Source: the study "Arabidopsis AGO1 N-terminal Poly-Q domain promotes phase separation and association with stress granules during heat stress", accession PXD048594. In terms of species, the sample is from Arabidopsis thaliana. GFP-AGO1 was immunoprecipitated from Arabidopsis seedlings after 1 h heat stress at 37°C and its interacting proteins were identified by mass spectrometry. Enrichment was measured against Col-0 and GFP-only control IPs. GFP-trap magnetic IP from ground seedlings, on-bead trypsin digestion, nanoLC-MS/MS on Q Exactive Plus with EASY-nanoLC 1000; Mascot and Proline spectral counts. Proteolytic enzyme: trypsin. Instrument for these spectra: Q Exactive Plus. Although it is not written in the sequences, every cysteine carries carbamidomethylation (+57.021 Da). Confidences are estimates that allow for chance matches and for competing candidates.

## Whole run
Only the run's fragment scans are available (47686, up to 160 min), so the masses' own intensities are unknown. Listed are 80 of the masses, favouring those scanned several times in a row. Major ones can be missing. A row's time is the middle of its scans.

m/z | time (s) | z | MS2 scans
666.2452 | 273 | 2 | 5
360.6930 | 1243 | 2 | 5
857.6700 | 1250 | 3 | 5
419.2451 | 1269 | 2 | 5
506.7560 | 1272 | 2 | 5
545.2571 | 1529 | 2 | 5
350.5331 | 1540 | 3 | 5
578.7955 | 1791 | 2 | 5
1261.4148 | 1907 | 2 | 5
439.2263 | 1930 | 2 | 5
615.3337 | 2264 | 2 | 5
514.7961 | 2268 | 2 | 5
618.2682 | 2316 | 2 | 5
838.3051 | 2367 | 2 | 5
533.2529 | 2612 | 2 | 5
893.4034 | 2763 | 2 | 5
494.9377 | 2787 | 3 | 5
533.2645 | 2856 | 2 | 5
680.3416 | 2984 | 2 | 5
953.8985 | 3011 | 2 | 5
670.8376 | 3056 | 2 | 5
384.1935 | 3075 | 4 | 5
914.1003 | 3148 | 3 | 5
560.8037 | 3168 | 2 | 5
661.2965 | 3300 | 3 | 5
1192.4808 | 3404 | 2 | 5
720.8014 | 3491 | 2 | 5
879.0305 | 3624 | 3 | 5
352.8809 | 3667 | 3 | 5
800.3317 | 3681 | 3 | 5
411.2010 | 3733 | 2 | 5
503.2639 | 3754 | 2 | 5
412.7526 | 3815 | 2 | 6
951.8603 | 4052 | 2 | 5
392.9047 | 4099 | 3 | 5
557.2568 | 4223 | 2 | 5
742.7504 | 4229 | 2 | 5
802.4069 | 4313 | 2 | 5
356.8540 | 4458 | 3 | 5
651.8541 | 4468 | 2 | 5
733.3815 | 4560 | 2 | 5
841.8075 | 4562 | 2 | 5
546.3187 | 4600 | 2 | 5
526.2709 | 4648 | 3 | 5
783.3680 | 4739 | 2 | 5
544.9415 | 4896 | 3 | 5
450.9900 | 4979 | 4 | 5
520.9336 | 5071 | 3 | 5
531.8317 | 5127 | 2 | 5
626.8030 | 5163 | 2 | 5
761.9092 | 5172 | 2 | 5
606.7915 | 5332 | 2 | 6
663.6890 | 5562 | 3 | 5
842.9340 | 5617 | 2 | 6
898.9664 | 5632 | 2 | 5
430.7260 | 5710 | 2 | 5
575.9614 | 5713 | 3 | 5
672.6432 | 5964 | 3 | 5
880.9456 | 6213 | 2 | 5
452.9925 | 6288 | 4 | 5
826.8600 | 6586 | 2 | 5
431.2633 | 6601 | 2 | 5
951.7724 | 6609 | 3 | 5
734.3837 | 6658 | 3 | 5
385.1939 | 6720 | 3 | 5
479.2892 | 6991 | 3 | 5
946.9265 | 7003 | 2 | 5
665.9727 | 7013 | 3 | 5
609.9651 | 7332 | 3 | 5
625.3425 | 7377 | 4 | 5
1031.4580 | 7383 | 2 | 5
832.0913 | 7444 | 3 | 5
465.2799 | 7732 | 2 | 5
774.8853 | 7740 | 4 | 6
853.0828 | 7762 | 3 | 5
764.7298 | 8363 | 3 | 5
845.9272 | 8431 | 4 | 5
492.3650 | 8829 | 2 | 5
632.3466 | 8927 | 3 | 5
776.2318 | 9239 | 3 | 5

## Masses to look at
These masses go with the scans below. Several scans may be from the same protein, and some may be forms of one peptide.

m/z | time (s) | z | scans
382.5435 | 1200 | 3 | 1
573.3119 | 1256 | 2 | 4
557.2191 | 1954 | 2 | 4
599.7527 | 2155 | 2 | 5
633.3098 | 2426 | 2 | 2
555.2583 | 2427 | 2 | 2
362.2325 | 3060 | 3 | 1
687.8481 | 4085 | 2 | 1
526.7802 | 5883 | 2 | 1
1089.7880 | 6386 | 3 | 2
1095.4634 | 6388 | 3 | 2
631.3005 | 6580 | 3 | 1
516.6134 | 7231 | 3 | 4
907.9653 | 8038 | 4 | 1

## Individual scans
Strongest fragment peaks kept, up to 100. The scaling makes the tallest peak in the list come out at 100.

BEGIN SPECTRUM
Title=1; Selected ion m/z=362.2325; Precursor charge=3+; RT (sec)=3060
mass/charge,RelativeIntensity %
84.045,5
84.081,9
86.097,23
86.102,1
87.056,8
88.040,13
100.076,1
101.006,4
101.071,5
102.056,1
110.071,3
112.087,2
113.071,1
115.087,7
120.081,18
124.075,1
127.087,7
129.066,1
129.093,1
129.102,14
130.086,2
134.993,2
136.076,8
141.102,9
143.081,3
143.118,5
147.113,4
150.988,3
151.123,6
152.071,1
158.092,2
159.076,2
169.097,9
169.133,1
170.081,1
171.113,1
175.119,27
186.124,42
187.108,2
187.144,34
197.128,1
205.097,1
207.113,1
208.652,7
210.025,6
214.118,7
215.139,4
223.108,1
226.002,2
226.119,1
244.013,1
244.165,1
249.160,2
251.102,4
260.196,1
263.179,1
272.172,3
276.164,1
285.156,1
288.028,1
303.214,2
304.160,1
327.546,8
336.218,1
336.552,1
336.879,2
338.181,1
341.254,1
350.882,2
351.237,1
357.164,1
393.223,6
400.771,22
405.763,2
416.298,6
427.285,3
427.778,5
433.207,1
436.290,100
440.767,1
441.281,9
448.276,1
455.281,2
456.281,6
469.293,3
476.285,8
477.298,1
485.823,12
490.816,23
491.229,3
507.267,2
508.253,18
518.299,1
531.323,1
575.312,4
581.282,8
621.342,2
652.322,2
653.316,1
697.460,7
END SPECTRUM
Peptide: NVAVK(me3)DLKR (0.90)
Matched peaks: imm. K-NH3 (84.081), imm. L/I (86.097), a1 (87.056), imm. D (88.040), imm. R-NH3 (112.087), internal VA-CO (143.118), y1-NH3 (158.092), internal VA (171.113), y1 (175.119), a2 (186.124), y3 2+ (208.652), b2 (214.118), b3 (285.156), y2 (303.214), internal AVK(me3) (341.254), y5 2+ (351.237), y6 2+ (400.771), y3 (416.298), y7-H2O 2+ (427.285), y7-NH3 2+ (427.778), y7 2+ (436.290), internal AVK(me3)D (456.281), y8 2+ (485.823), y4 (531.323)

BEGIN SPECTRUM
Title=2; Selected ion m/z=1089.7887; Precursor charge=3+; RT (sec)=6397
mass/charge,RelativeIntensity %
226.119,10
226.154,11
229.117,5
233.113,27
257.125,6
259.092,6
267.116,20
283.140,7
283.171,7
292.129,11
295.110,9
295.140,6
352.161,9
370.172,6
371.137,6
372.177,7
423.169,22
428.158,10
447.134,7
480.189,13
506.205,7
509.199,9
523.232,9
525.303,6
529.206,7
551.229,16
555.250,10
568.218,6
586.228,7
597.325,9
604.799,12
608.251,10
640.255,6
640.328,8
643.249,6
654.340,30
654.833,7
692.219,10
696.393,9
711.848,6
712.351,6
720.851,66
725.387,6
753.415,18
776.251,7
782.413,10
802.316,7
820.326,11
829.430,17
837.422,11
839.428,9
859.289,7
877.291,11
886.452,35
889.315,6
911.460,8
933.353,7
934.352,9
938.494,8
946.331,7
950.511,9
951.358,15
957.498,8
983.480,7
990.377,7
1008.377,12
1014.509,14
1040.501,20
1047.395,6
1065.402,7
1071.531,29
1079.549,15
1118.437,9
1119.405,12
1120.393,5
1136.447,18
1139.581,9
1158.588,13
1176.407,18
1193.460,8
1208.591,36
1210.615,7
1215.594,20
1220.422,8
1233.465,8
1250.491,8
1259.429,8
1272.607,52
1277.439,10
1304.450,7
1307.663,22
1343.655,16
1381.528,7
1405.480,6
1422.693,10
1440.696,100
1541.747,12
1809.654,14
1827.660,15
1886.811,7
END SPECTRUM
Peptide: MYQGAGPDMGGAGGMDDDTPAGGSGGAGPKIEEVD (0.99)
Matched peaks: internal AGP (226.119), internal PK (226.154), internal EV (229.117), y2 (233.113), internal QGA (257.125), internal EE (259.092), a2 (267.116), internal GAGP (283.140), internal YQ (292.129), b2 (295.110), internal PAGGS (370.172), internal IEE (372.177), b3 (423.169), internal DDDT (447.134), b4 (480.189), a5 (523.232), internal PDMGGA (529.206), b5 (551.229), internal PKIEE (597.325), b6 (608.251), internal PKIEEV (696.393), y16-H2O 2+ (711.848), y16-H2O 2+ isotope (712.351), y16 2+ (720.851), b8-H2O (802.316), b8 (820.326), y7 (829.430), y8 (886.452), b9-H2O (933.353), b9-NH3 (934.352), b9 (951.358), y9 (957.498), b10-H2O (990.377), b10 (1008.377), y10 (1014.509), b11-H2O (1047.395), b11 (1065.402), y11 (1071.531), b12-H2O (1118.437), b12-NH3 (1119.405), b12 (1136.447), b13 (1193.460), y13 (1215.594), b14-NH3 (1233.465), b14 (1250.491), y14 (1272.607), y15 (1343.655), b15 (1381.528), y16-H2O (1422.693), y16 (1440.696), y17 (1541.747), b19-H2O (1809.654), b19 (1827.660), y20 (1886.811)

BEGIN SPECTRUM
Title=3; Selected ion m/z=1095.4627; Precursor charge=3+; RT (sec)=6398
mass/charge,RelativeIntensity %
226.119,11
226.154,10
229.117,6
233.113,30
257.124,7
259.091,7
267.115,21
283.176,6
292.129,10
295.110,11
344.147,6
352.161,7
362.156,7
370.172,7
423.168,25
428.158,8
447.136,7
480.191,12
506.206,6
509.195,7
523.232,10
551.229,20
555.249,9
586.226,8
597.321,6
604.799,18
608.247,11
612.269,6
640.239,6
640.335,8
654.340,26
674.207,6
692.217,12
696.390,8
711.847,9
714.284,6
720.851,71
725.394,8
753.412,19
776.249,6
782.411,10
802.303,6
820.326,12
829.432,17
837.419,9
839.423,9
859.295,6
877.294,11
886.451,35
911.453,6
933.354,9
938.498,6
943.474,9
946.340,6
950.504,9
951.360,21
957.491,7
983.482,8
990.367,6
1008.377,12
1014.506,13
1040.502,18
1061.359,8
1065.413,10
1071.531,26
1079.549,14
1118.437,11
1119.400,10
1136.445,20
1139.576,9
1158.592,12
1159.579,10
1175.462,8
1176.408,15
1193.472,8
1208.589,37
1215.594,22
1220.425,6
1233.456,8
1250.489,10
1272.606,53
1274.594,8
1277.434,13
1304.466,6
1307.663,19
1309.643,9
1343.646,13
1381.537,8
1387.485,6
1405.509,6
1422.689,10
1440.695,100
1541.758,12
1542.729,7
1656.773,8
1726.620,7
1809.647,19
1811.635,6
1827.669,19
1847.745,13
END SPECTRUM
Peptide: MYQGAGPDMGGAGGM(ox)DDDTPAGGSGGAGPKIEEVD isolated at M+1 (0.90)
Matched peaks: internal AGP (226.119), internal PK (226.154), internal EV (229.117), y2 (233.113), internal QGA (257.124), internal EE (259.091), a2 (267.115), internal GPK (283.176), internal YQ (292.129), b2 (295.110), y3-H2O (344.147), y3 (362.156), internal PAGGS (370.172), b3 (423.168), internal DDDT (447.136), b4 (480.191), a5 (523.232), b5 (551.229), internal PKIEE (597.321), b6 (608.247), internal PKIEEV (696.390), y16-H2O 2+ (711.847), y16 2+ (720.851), b8 (820.326), y7 (829.432), y8 (886.451), b9-H2O (933.354), b9 (951.360), y9 (957.491), b10-H2O (990.367), b10 (1008.377), y10 (1014.506), b11 (1065.413), y11 (1071.531), b12-H2O (1118.437), b12 (1136.445), b13-H2O (1175.462), b13 (1193.472), y13 (1215.594), b14-NH3 (1233.456), b14 (1250.489), y14 (1272.606), y15 (1343.646), y16-H2O (1422.689), y16 (1440.695), y17 (1541.758), y18 (1656.773)

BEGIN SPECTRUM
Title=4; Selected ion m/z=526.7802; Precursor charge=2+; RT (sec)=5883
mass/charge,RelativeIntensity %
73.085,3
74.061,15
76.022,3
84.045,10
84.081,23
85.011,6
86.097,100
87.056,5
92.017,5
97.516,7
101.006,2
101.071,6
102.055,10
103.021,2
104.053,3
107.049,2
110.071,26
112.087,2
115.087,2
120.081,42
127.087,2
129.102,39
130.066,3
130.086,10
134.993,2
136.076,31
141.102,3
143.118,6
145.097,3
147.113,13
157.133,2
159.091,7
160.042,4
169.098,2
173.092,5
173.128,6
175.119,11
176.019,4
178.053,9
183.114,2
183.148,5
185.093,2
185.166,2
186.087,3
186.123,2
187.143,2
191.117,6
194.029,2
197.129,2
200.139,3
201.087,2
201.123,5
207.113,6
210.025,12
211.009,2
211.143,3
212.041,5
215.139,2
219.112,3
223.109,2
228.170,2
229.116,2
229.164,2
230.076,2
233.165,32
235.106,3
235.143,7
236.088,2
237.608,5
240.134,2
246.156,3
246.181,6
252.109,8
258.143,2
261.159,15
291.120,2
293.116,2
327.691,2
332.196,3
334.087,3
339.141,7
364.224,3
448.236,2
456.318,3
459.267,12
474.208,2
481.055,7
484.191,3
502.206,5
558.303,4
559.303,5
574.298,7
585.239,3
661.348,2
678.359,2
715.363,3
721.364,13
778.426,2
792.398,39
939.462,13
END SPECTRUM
Peptide: IFAFDNVAR (0.99)
Matched peaks: imm. L/I (86.097), imm. N (87.056), imm. R-NH3 (112.087), imm. F (120.081), y1 (175.119), a2 (233.165), y2 (246.156), b2 (261.159), b3 (332.196), y4 (459.267), y5 (574.298), y6 (721.364), y7 (792.398), y8 (939.462)

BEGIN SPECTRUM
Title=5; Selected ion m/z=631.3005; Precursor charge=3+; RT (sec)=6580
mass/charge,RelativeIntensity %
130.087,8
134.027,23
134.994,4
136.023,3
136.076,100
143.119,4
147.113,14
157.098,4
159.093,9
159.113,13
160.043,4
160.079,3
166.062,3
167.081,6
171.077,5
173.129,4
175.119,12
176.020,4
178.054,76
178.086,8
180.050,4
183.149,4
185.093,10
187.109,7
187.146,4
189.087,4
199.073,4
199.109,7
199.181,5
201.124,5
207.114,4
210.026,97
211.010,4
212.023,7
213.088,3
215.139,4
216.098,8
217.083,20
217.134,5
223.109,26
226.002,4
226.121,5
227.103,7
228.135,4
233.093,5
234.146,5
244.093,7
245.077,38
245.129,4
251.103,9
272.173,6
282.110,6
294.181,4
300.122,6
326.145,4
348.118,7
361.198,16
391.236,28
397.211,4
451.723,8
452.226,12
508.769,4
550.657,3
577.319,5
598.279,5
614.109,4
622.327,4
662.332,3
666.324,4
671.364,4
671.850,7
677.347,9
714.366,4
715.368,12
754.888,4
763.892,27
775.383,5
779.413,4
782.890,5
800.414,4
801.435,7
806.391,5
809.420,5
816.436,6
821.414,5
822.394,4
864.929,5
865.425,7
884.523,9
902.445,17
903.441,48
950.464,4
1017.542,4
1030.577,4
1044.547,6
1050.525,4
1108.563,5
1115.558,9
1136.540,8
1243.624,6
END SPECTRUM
Peptide: YSDPSVQADKSHWPFK (0.90)
Matched peaks: y1-NH3 (130.087), imm. Y (136.076), y1 (147.113), imm. W (159.093), a2 (223.109), b2-H2O (233.093), b2 (251.103), internal SDP-H2O (282.110), y2 (294.181), internal SDP (300.122), b3-H2O (348.118), y3 (391.236), y4 (577.319), y11 2+ (671.850), y5 (714.366), y12 2+ (715.368), y13-H2O 2+ (754.888), y13 2+ (763.892), y14 2+ (821.414), y15 2+ (864.929), y15 2+ isotope (865.425), y9 (1115.558), y10 (1243.624)

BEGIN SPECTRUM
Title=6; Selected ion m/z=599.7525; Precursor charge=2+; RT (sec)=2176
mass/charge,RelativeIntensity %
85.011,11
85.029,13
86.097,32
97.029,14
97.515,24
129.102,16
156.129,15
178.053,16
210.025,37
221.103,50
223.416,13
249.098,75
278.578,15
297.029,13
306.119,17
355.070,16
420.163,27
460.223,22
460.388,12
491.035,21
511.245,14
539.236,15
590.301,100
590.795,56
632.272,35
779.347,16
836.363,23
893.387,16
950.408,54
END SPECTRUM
Peptide: no peptide assigned

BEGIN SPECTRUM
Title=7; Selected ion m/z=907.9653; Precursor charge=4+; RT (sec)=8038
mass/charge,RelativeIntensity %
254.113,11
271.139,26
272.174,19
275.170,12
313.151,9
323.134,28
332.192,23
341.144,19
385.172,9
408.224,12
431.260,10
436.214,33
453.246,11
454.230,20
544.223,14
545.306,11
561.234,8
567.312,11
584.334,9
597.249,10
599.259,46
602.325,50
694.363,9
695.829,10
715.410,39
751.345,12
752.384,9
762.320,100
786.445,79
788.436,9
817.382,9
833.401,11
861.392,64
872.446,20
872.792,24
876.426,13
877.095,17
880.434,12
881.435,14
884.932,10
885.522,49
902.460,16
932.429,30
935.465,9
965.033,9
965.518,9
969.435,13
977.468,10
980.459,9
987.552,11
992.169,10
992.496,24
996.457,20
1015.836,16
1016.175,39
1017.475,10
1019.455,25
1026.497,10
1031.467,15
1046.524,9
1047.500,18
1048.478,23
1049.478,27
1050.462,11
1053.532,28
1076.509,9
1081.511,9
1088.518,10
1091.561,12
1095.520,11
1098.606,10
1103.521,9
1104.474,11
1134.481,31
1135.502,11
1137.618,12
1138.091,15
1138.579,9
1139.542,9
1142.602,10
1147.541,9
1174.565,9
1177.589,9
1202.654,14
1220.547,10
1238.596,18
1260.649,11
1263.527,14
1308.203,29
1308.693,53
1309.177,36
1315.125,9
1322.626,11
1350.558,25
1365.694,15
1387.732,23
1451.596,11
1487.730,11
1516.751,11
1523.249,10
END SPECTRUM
Peptide: QAASLLADEDPDETSSSKRPATFLNVVALGNVGAGK (0.90)
Matched peaks: b3-NH3 (254.113), b3 (271.139), y3 (275.170), y4 (332.192), b4-NH3 (341.144), y5 (431.260), b5-H2O (453.246), b5-NH3 (454.230), y6 (545.306), b6-NH3 (567.312), b6 (584.334), y7 (602.325), y8 (715.410), b8-H2O (752.384), y9 (786.445), b9-H2O (881.435), y10 (885.522), y29 3+ (992.169), y29 3+ isotope (992.496), b10-H2O (996.457), y30 3+ (1015.836), y30 3+ isotope (1016.175), y31 3+ (1053.532), b21-H2O 2+ (1076.509), y12 (1098.606), y23 2+ (1137.618), y26 2+ (1308.203), y27 2+ (1365.694), y29 2+ (1487.730), y30 2+ (1523.249)

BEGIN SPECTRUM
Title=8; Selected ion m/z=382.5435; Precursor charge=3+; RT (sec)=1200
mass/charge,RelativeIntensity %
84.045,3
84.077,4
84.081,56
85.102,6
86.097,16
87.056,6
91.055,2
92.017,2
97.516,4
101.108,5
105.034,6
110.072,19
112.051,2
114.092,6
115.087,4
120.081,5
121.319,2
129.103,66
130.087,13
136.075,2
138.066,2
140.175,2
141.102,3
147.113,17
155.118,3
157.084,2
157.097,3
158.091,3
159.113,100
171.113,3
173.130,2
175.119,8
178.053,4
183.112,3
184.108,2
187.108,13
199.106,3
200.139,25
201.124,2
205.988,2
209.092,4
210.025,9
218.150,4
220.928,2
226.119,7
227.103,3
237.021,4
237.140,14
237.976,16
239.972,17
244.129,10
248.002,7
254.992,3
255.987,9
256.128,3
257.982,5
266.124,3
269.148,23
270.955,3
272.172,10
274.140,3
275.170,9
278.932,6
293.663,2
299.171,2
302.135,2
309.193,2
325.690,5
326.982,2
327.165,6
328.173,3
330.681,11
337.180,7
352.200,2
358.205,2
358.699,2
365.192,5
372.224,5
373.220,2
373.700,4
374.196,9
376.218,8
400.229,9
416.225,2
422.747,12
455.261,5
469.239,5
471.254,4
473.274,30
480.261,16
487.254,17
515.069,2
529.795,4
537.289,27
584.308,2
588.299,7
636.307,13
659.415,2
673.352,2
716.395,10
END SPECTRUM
Peptide: SVDKKDPTGAK (0.99)
Matched peaks: imm. K-NH3 (84.081), imm. K (101.108), y1-H2O (129.103), y1-NH3 (130.087), y1 (147.113), a2 (159.113), b2 (187.108), y2-H2O (200.139), y2-NH3 (201.124), y2 (218.150), y5 2+ (237.140), internal PTG (256.128), a3 (274.140), y3 (275.170), b3 (302.135), internal PTGA (327.165), b6-H2O 2+ (328.173), b6 2+ (337.180), y4-H2O (358.205), y7 2+ (358.699), internal DKK (372.224), y4 (376.218), y8 2+ (422.747), y5-H2O (455.261), y9-H2O 2+ (471.254), y5 (473.274), y9 2+ (480.261), internal DKKD (487.254), y10 2+ (529.795), y6 (588.299), b6 (673.352), y7 (716.395)

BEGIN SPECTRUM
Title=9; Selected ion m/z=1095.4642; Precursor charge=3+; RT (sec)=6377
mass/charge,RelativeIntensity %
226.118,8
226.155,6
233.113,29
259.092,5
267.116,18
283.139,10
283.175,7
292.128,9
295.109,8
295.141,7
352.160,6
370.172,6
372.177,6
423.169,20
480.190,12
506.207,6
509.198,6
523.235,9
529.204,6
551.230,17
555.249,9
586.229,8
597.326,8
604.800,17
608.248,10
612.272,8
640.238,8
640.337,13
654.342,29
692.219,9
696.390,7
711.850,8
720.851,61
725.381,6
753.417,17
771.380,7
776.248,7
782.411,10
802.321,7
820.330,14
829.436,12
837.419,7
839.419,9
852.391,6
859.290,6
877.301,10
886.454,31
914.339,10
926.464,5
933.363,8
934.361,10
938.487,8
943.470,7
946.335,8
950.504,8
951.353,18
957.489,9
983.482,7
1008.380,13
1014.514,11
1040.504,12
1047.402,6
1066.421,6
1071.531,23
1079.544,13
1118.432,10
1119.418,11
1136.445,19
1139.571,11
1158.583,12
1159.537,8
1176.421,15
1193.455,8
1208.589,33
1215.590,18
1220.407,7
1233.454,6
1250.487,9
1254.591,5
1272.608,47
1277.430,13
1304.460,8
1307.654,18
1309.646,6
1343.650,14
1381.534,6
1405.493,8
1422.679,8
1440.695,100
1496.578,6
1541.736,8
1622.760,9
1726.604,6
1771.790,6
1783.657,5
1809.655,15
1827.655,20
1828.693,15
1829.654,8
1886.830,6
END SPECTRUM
Peptide: MYQGAGPDMGGAGGM(ox)DDDTPAGGSGGAGPKIEEVD isolated at M+1 (0.90)
Matched peaks: internal AGP (226.118), internal PK (226.155), y2 (233.113), internal EE (259.092), a2 (267.116), internal GAGP (283.139), internal GPK (283.175), internal YQ (292.128), b2 (295.109), internal PAGGS (370.172), internal IEE (372.177), b3 (423.169), b4 (480.190), a5 (523.235), internal PDMGGA (529.204), b5 (551.230), internal PKIEE (597.326), b6 (608.248), internal PKIEEV (696.390), y16-H2O 2+ (711.850), y16 2+ (720.851), y17 2+ (771.380), b8-H2O (802.321), b8 (820.330), y7 (829.436), y8 (886.454), b9-H2O (933.363), b9-NH3 (934.361), b9 (951.353), y9 (957.489), b10 (1008.380), y10 (1014.514), b11-H2O (1047.402), y11 (1071.531), b12-H2O (1118.432), b12-NH3 (1119.418), b12 (1136.445), y12 (1158.583), b13 (1193.455), y13 (1215.590), b14-NH3 (1233.454), b14 (1250.487), y14-H2O (1254.591), y14 (1272.608), y15 (1343.650), y16-H2O (1422.679), y16 (1440.695), y17 (1541.736), y19 (1771.790), y20 (1886.830)

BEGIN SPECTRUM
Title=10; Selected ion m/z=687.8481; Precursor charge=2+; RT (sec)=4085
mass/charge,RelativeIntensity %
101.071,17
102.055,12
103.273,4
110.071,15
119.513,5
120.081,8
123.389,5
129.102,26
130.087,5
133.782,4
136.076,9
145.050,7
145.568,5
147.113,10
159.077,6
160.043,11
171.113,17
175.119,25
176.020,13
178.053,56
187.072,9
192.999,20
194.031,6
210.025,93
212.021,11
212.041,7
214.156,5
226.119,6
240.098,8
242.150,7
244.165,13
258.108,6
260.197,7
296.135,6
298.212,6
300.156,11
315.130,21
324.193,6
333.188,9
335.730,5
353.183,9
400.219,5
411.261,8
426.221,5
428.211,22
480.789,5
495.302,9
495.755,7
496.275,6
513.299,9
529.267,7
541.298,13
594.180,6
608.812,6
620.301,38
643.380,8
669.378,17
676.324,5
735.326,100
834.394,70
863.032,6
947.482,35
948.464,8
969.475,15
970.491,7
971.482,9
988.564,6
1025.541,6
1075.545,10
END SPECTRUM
Peptide: LGEQLVN(deam)SAEGTR (0.99)
Matched peaks: imm. Q (101.071), imm. E (102.055), b2 (171.113), y1 (175.119), internal AEG-H2O (240.098), internal AEG (258.108), b3 (300.156), internal GEQ (315.130), y3 (333.188), a4 (400.219), b4 (428.211), y10-H2O 2+ (529.267), b5 (541.298), y6 (620.301), y7 (735.326), y8 (834.394), y9 (947.482), y10 (1075.545)

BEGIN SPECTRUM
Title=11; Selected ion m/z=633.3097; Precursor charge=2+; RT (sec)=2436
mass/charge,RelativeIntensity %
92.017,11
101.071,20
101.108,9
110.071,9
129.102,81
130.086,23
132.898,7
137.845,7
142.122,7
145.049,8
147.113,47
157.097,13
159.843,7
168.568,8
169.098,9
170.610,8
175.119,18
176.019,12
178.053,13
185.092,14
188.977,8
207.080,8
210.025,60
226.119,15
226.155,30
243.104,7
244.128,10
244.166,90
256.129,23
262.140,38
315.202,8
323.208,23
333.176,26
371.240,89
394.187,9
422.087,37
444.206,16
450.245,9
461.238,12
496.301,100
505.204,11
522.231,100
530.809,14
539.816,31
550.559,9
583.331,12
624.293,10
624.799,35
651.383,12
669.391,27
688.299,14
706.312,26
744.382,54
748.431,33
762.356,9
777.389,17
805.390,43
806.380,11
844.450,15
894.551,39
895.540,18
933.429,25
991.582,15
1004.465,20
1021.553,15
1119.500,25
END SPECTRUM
Peptide: RYSDPSVQADK (0.99)
Matched peaks: imm. Q (101.071), imm. K (101.108), y1-H2O (129.102), y1-NH3 (130.086), y1 (147.113), y2-H2O (244.128), y2 (262.140), y3 (333.176), b7-H2O 2+ (394.187), y4-NH3 (444.206), y4 (461.238), b4-NH3 (505.204), b4 (522.231), precursor-H2O 2+ (624.293), precursor-NH3 2+ (624.799), b6-H2O (688.299), b6 (706.312), y7 (744.382), a7 (777.389), b7 (805.390), b8 (933.429), b9 (1004.465), b10 (1119.500)

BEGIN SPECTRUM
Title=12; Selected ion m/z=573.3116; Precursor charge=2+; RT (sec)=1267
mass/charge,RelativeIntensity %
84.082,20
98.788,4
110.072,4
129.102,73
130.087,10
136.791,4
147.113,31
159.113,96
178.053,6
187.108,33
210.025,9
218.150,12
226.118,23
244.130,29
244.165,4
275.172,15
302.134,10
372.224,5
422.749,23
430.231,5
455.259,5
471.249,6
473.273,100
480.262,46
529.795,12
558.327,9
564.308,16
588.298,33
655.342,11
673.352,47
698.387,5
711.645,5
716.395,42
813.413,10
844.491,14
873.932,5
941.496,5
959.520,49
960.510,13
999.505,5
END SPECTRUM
The same neutral mass as scan 8, in a different charge state. Recurring here: that scan's y2, y3, y5, y6, y7, y8 2+, y9 2+ and y10 2+.
Peptide: SVDKKDPTGAK (0.99)
Matched peaks: imm. K-NH3 (84.082), y1-H2O (129.102), y1-NH3 (130.087), y1 (147.113), a2 (159.113), b2 (187.108), y2 (218.150), internal DK (244.130), y3 (275.172), b3 (302.134), internal DKK (372.224), y8 2+ (422.749), b4 (430.231), y5-H2O (455.259), y5 (473.273), y9 2+ (480.262), y10 2+ (529.795), b5 (558.327), precursor-H2O 2+ (564.308), y6 (588.298), b6-H2O (655.342), b6 (673.352), y7-H2O (698.387), y7 (716.395), y8 (844.491), y9 (959.520), b10 (999.505)

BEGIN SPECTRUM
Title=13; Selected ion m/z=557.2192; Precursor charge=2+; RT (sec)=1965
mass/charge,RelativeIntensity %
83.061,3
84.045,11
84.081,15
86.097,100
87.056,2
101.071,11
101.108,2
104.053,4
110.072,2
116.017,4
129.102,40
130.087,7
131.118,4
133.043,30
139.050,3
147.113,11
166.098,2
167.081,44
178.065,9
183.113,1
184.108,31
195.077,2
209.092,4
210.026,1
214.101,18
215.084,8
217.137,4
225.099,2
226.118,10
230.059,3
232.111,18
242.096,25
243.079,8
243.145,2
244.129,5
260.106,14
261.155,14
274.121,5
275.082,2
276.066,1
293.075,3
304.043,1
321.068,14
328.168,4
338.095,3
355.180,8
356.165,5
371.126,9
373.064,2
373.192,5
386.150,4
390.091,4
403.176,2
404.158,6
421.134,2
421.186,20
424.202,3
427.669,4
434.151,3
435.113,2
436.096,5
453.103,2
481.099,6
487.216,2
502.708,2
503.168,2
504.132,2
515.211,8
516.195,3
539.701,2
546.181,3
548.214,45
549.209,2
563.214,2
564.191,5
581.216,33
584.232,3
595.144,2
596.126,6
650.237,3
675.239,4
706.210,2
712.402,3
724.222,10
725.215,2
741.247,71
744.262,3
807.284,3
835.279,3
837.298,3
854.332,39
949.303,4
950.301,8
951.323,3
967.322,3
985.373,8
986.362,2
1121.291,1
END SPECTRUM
Peptide: QMICCCNK (0.99)
Matched peaks: imm. Q-NH3 (84.045), imm. K-NH3 (84.081), imm. L/I (86.097), imm. N (87.056), a1 (101.071), imm. K (101.108), imm. M (104.053), y1-H2O (129.102), y1-NH3 (130.087), imm. C(cam) (133.043), y1 (147.113), a2 (232.111), b2-H2O (242.096), b2-NH3 (243.079), y2-H2O (243.145), y2-NH3 (244.129), b2 (260.106), y2 (261.155), internal IC (274.121), internal CN (275.082), internal CC-CO (293.075), internal CC (321.068), b3-H2O (355.180), b3-NH3 (356.165), y5 2+ (371.126), b3 (373.192), y3-H2O (403.176), y3-NH3 (404.158), y3 (421.186), y6 2+ (427.669), internal ICC (434.151), internal CCN (435.113), internal CCC (481.099), b4-H2O (515.211), b4-NH3 (516.195), precursor-H2O 2+ (548.214), y4-NH3 (564.191), y4 (581.216), internal CCCN (595.144), b5-H2O (675.239), y5-NH3 (724.222), y5 (741.247), b6-H2O (835.279), y6-NH3 (837.298), y6 (854.332), b7-NH3 (950.301), b7 (967.322), y7 (985.373)

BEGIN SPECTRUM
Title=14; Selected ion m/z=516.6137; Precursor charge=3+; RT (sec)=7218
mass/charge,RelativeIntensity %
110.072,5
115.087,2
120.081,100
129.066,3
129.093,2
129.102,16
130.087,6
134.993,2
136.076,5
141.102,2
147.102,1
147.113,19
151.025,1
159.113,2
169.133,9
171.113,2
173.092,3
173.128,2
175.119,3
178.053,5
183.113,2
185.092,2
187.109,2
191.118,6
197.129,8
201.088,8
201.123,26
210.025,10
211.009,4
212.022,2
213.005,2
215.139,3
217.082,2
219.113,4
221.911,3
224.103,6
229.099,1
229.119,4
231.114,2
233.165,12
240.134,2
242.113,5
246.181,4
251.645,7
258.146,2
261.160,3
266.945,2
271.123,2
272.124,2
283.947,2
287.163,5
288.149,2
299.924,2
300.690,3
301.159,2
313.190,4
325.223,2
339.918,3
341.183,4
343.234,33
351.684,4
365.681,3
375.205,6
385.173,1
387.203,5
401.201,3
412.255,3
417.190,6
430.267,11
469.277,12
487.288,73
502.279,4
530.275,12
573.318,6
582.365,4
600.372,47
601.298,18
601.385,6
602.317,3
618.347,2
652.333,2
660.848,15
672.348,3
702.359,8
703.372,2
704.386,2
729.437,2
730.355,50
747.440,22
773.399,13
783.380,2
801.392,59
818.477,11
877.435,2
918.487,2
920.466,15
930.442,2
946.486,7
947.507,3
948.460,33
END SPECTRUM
Peptide: MREIAEAFLGSPVK (0.99)
Matched peaks: imm. F (120.081), y1-H2O (129.102), y1-NH3 (130.087), y1 (147.113), internal PV-CO (169.133), internal LG (171.113), internal AE-CO (173.092), internal SP (185.092), internal AF-CO (191.118), internal PV (197.129), internal AE (201.088), internal AF (219.113), internal GSP-H2O (224.103), internal FL-CO (233.165), internal LGS-H2O (240.134), internal GSP (242.113), y2 (246.181), internal LGS (258.146), internal FL (261.160), b2-NH3 (271.123), internal AEA (272.124), b2 (288.149), y6 2+ (300.690), b5 2+ (301.159), y3-H2O (325.223), internal GSPV (341.183), y3 (343.234), b6 2+ (365.681), b7 2+ (401.201), y4-H2O (412.255), b3 (417.190), y4 (430.267), y5-H2O (469.277), y5 (487.288), a4 (502.279), b4 (530.275), y6-H2O (582.365), y6 (600.372), a6 (702.359), b6 (730.355), y7 (747.440), a7 (773.399), b7-H2O (783.380), b7 (801.392), y8 (818.477), a8 (920.466), b8-H2O (930.442), b8 (948.460)

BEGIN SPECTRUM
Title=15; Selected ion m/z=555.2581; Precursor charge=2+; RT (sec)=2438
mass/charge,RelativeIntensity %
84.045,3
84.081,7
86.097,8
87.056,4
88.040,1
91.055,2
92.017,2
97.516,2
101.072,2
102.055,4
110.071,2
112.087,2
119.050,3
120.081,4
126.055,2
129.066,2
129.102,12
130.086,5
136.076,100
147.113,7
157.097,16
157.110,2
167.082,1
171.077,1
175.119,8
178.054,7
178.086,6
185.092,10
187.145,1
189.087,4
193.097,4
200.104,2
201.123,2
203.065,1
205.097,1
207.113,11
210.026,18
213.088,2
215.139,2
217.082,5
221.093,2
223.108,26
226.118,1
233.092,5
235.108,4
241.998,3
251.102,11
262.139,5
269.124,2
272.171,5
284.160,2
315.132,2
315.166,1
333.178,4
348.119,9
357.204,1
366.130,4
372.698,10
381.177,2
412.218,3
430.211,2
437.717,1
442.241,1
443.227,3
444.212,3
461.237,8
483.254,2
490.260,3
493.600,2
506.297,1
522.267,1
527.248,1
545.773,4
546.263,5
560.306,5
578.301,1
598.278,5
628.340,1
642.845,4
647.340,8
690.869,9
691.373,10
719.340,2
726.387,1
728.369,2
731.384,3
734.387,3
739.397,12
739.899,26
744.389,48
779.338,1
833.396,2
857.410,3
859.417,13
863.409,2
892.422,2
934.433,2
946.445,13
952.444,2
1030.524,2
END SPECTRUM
Against scan 11, this peptide measures about 156.10 Da lighter. The peaks in common include scan 11's y1, y2, y3, y4 and y7. Shifted by that mass: that scan's b4 to 366.130 (b3 here).
Peptide: YSDPSVQADK (0.99)
Matched peaks: imm. Q-NH3 (84.045), imm. K-NH3 (84.081), imm. D (88.040), imm. Q (101.072), y1-H2O (129.102), y1-NH3 (130.086), imm. Y (136.076), y1 (147.113), internal PS-CO (157.097), internal PS-H2O (167.082), internal PS (185.092), internal QA (200.104), internal SD (203.065), internal DP (213.088), a2 (223.108), b2-H2O (233.092), b2 (251.102), y2 (262.139), internal PSV (284.160), internal QAD (315.132), y3-H2O (315.166), y3 (333.178), b3-H2O (348.119), b3 (366.130), y7 2+ (372.698), internal PSVQ (412.218), y8 2+ (430.211), y4-H2O (443.227), y4-NH3 (444.212), y4 (461.237), internal PSVQA (483.254), y5 (560.306), y6 (647.340), y7 (744.389), y8 (859.417), y9 (946.445)

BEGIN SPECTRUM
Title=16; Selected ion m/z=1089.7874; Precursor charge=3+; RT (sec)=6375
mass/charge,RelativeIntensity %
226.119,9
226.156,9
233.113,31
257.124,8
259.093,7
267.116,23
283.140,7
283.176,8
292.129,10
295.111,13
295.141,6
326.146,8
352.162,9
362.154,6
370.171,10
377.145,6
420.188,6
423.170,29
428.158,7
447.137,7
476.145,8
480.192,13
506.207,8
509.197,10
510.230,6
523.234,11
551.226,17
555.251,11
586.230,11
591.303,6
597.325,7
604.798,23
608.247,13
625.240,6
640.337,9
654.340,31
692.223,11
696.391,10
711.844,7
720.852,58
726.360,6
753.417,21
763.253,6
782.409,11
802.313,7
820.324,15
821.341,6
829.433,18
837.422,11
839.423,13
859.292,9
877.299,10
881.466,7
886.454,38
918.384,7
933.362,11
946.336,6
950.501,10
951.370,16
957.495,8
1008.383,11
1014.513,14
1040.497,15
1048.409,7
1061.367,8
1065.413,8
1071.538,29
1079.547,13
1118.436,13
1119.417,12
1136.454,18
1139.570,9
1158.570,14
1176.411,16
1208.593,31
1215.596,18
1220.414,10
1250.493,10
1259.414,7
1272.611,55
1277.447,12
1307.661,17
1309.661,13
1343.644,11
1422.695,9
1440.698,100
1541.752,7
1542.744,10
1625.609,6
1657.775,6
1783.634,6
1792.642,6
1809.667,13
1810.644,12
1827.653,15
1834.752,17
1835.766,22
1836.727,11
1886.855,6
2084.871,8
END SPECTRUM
The same precursor as scan 2 and at about the same time. The peaks in common include scan 2's y10, y11, y13, y14, y15, y16, y16 2+ and y17.
Peptide: MYQGAGPDMGGAGGMDDDTPAGGSGGAGPKIEEVD (0.99)
Matched peaks: internal AGP (226.119), internal PK (226.156), y2 (233.113), internal QGA (257.124), internal EE (259.093), a2 (267.116), internal GAGP (283.140), internal GPK (283.176), internal YQ (292.129), b2 (295.111), y3 (362.154), internal PAGGS (370.171), internal YQGA (420.188), b3 (423.170), internal DDDT (447.137), b4 (480.192), a5 (523.234), b5 (551.226), internal PKIEE (597.325), b6 (608.247), internal PKIEEV (696.391), y16-H2O 2+ (711.844), y16 2+ (720.852), b8-H2O (802.313), b8 (820.324), y7 (829.433), y8 (886.454), b9-H2O (933.362), b9 (951.370), y9 (957.495), b10 (1008.383), y10 (1014.513), b11 (1065.413), y11 (1071.538), b12-H2O (1118.436), b12-NH3 (1119.417), b12 (1136.454), y12 (1158.570), y13 (1215.596), b14 (1250.493), y14 (1272.611), y15 (1343.644), y16-H2O (1422.695), y16 (1440.698), y17 (1541.752), y17 isotope (1542.744), b19-H2O (1809.667), b19-NH3 (1810.644), b19 (1827.653), y20 (1886.855)

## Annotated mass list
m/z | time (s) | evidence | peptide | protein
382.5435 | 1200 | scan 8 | SVDKKDPTGAK | A1
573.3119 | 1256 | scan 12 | SVDKKDPTGAK | A1
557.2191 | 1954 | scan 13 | QMICCCNK | A1
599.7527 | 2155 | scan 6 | not assigned | -
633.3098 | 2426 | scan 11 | RYSDPSVQADK | HSP70-4
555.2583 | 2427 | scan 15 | YSDPSVQADK | HSP70-4
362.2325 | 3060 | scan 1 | NVAVK(me3)DLKR | A1
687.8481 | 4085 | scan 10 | LGEQLVN(deam)SAEGTR | DRP2A
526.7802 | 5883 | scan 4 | IFAFDNVAR | F7F22.4 (Q9SHN6)
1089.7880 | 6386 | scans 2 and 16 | MYQGAGPDMGGAGGMDDDTPAGGSGGAGPKIEEVD | HSP70-4
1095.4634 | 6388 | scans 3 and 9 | MYQGAGPDMGGAGGM(ox)DDDTPAGGSGGAGPKIEEVD isolated at M+1 | HSP70-4
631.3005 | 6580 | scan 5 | YSDPSVQADKSHWPFK | HSP70-4
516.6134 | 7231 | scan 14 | MREIAEAFLGSPVK | HSP70-4
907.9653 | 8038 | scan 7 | QAASLLADEDPDETSSSKRPATFLNVVALGNVGAGK | DRP2A

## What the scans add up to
- Scans 1, 8, 12 and 13: 3 peptides of Elongation factor 1-alpha 1 (A1, P0DH99). These scans cover residues 147-154, 302-310 and 428-438 of its 449 residues.
- Scans 2, 3, 5, 9, 11, 14, 15 and 16: 5 peptides of Heat shock 70 kDa protein 4 (HSP70-4, Q9LHA8). These scans cover residues 80-96, 131-144 and 616-650 of its 650 residues.
- Scans 7 and 10: 2 peptides of Dynamin-2A (DRP2A, Q9SE83). These scans cover residues 16-51 and 323-335 of its 914 residues.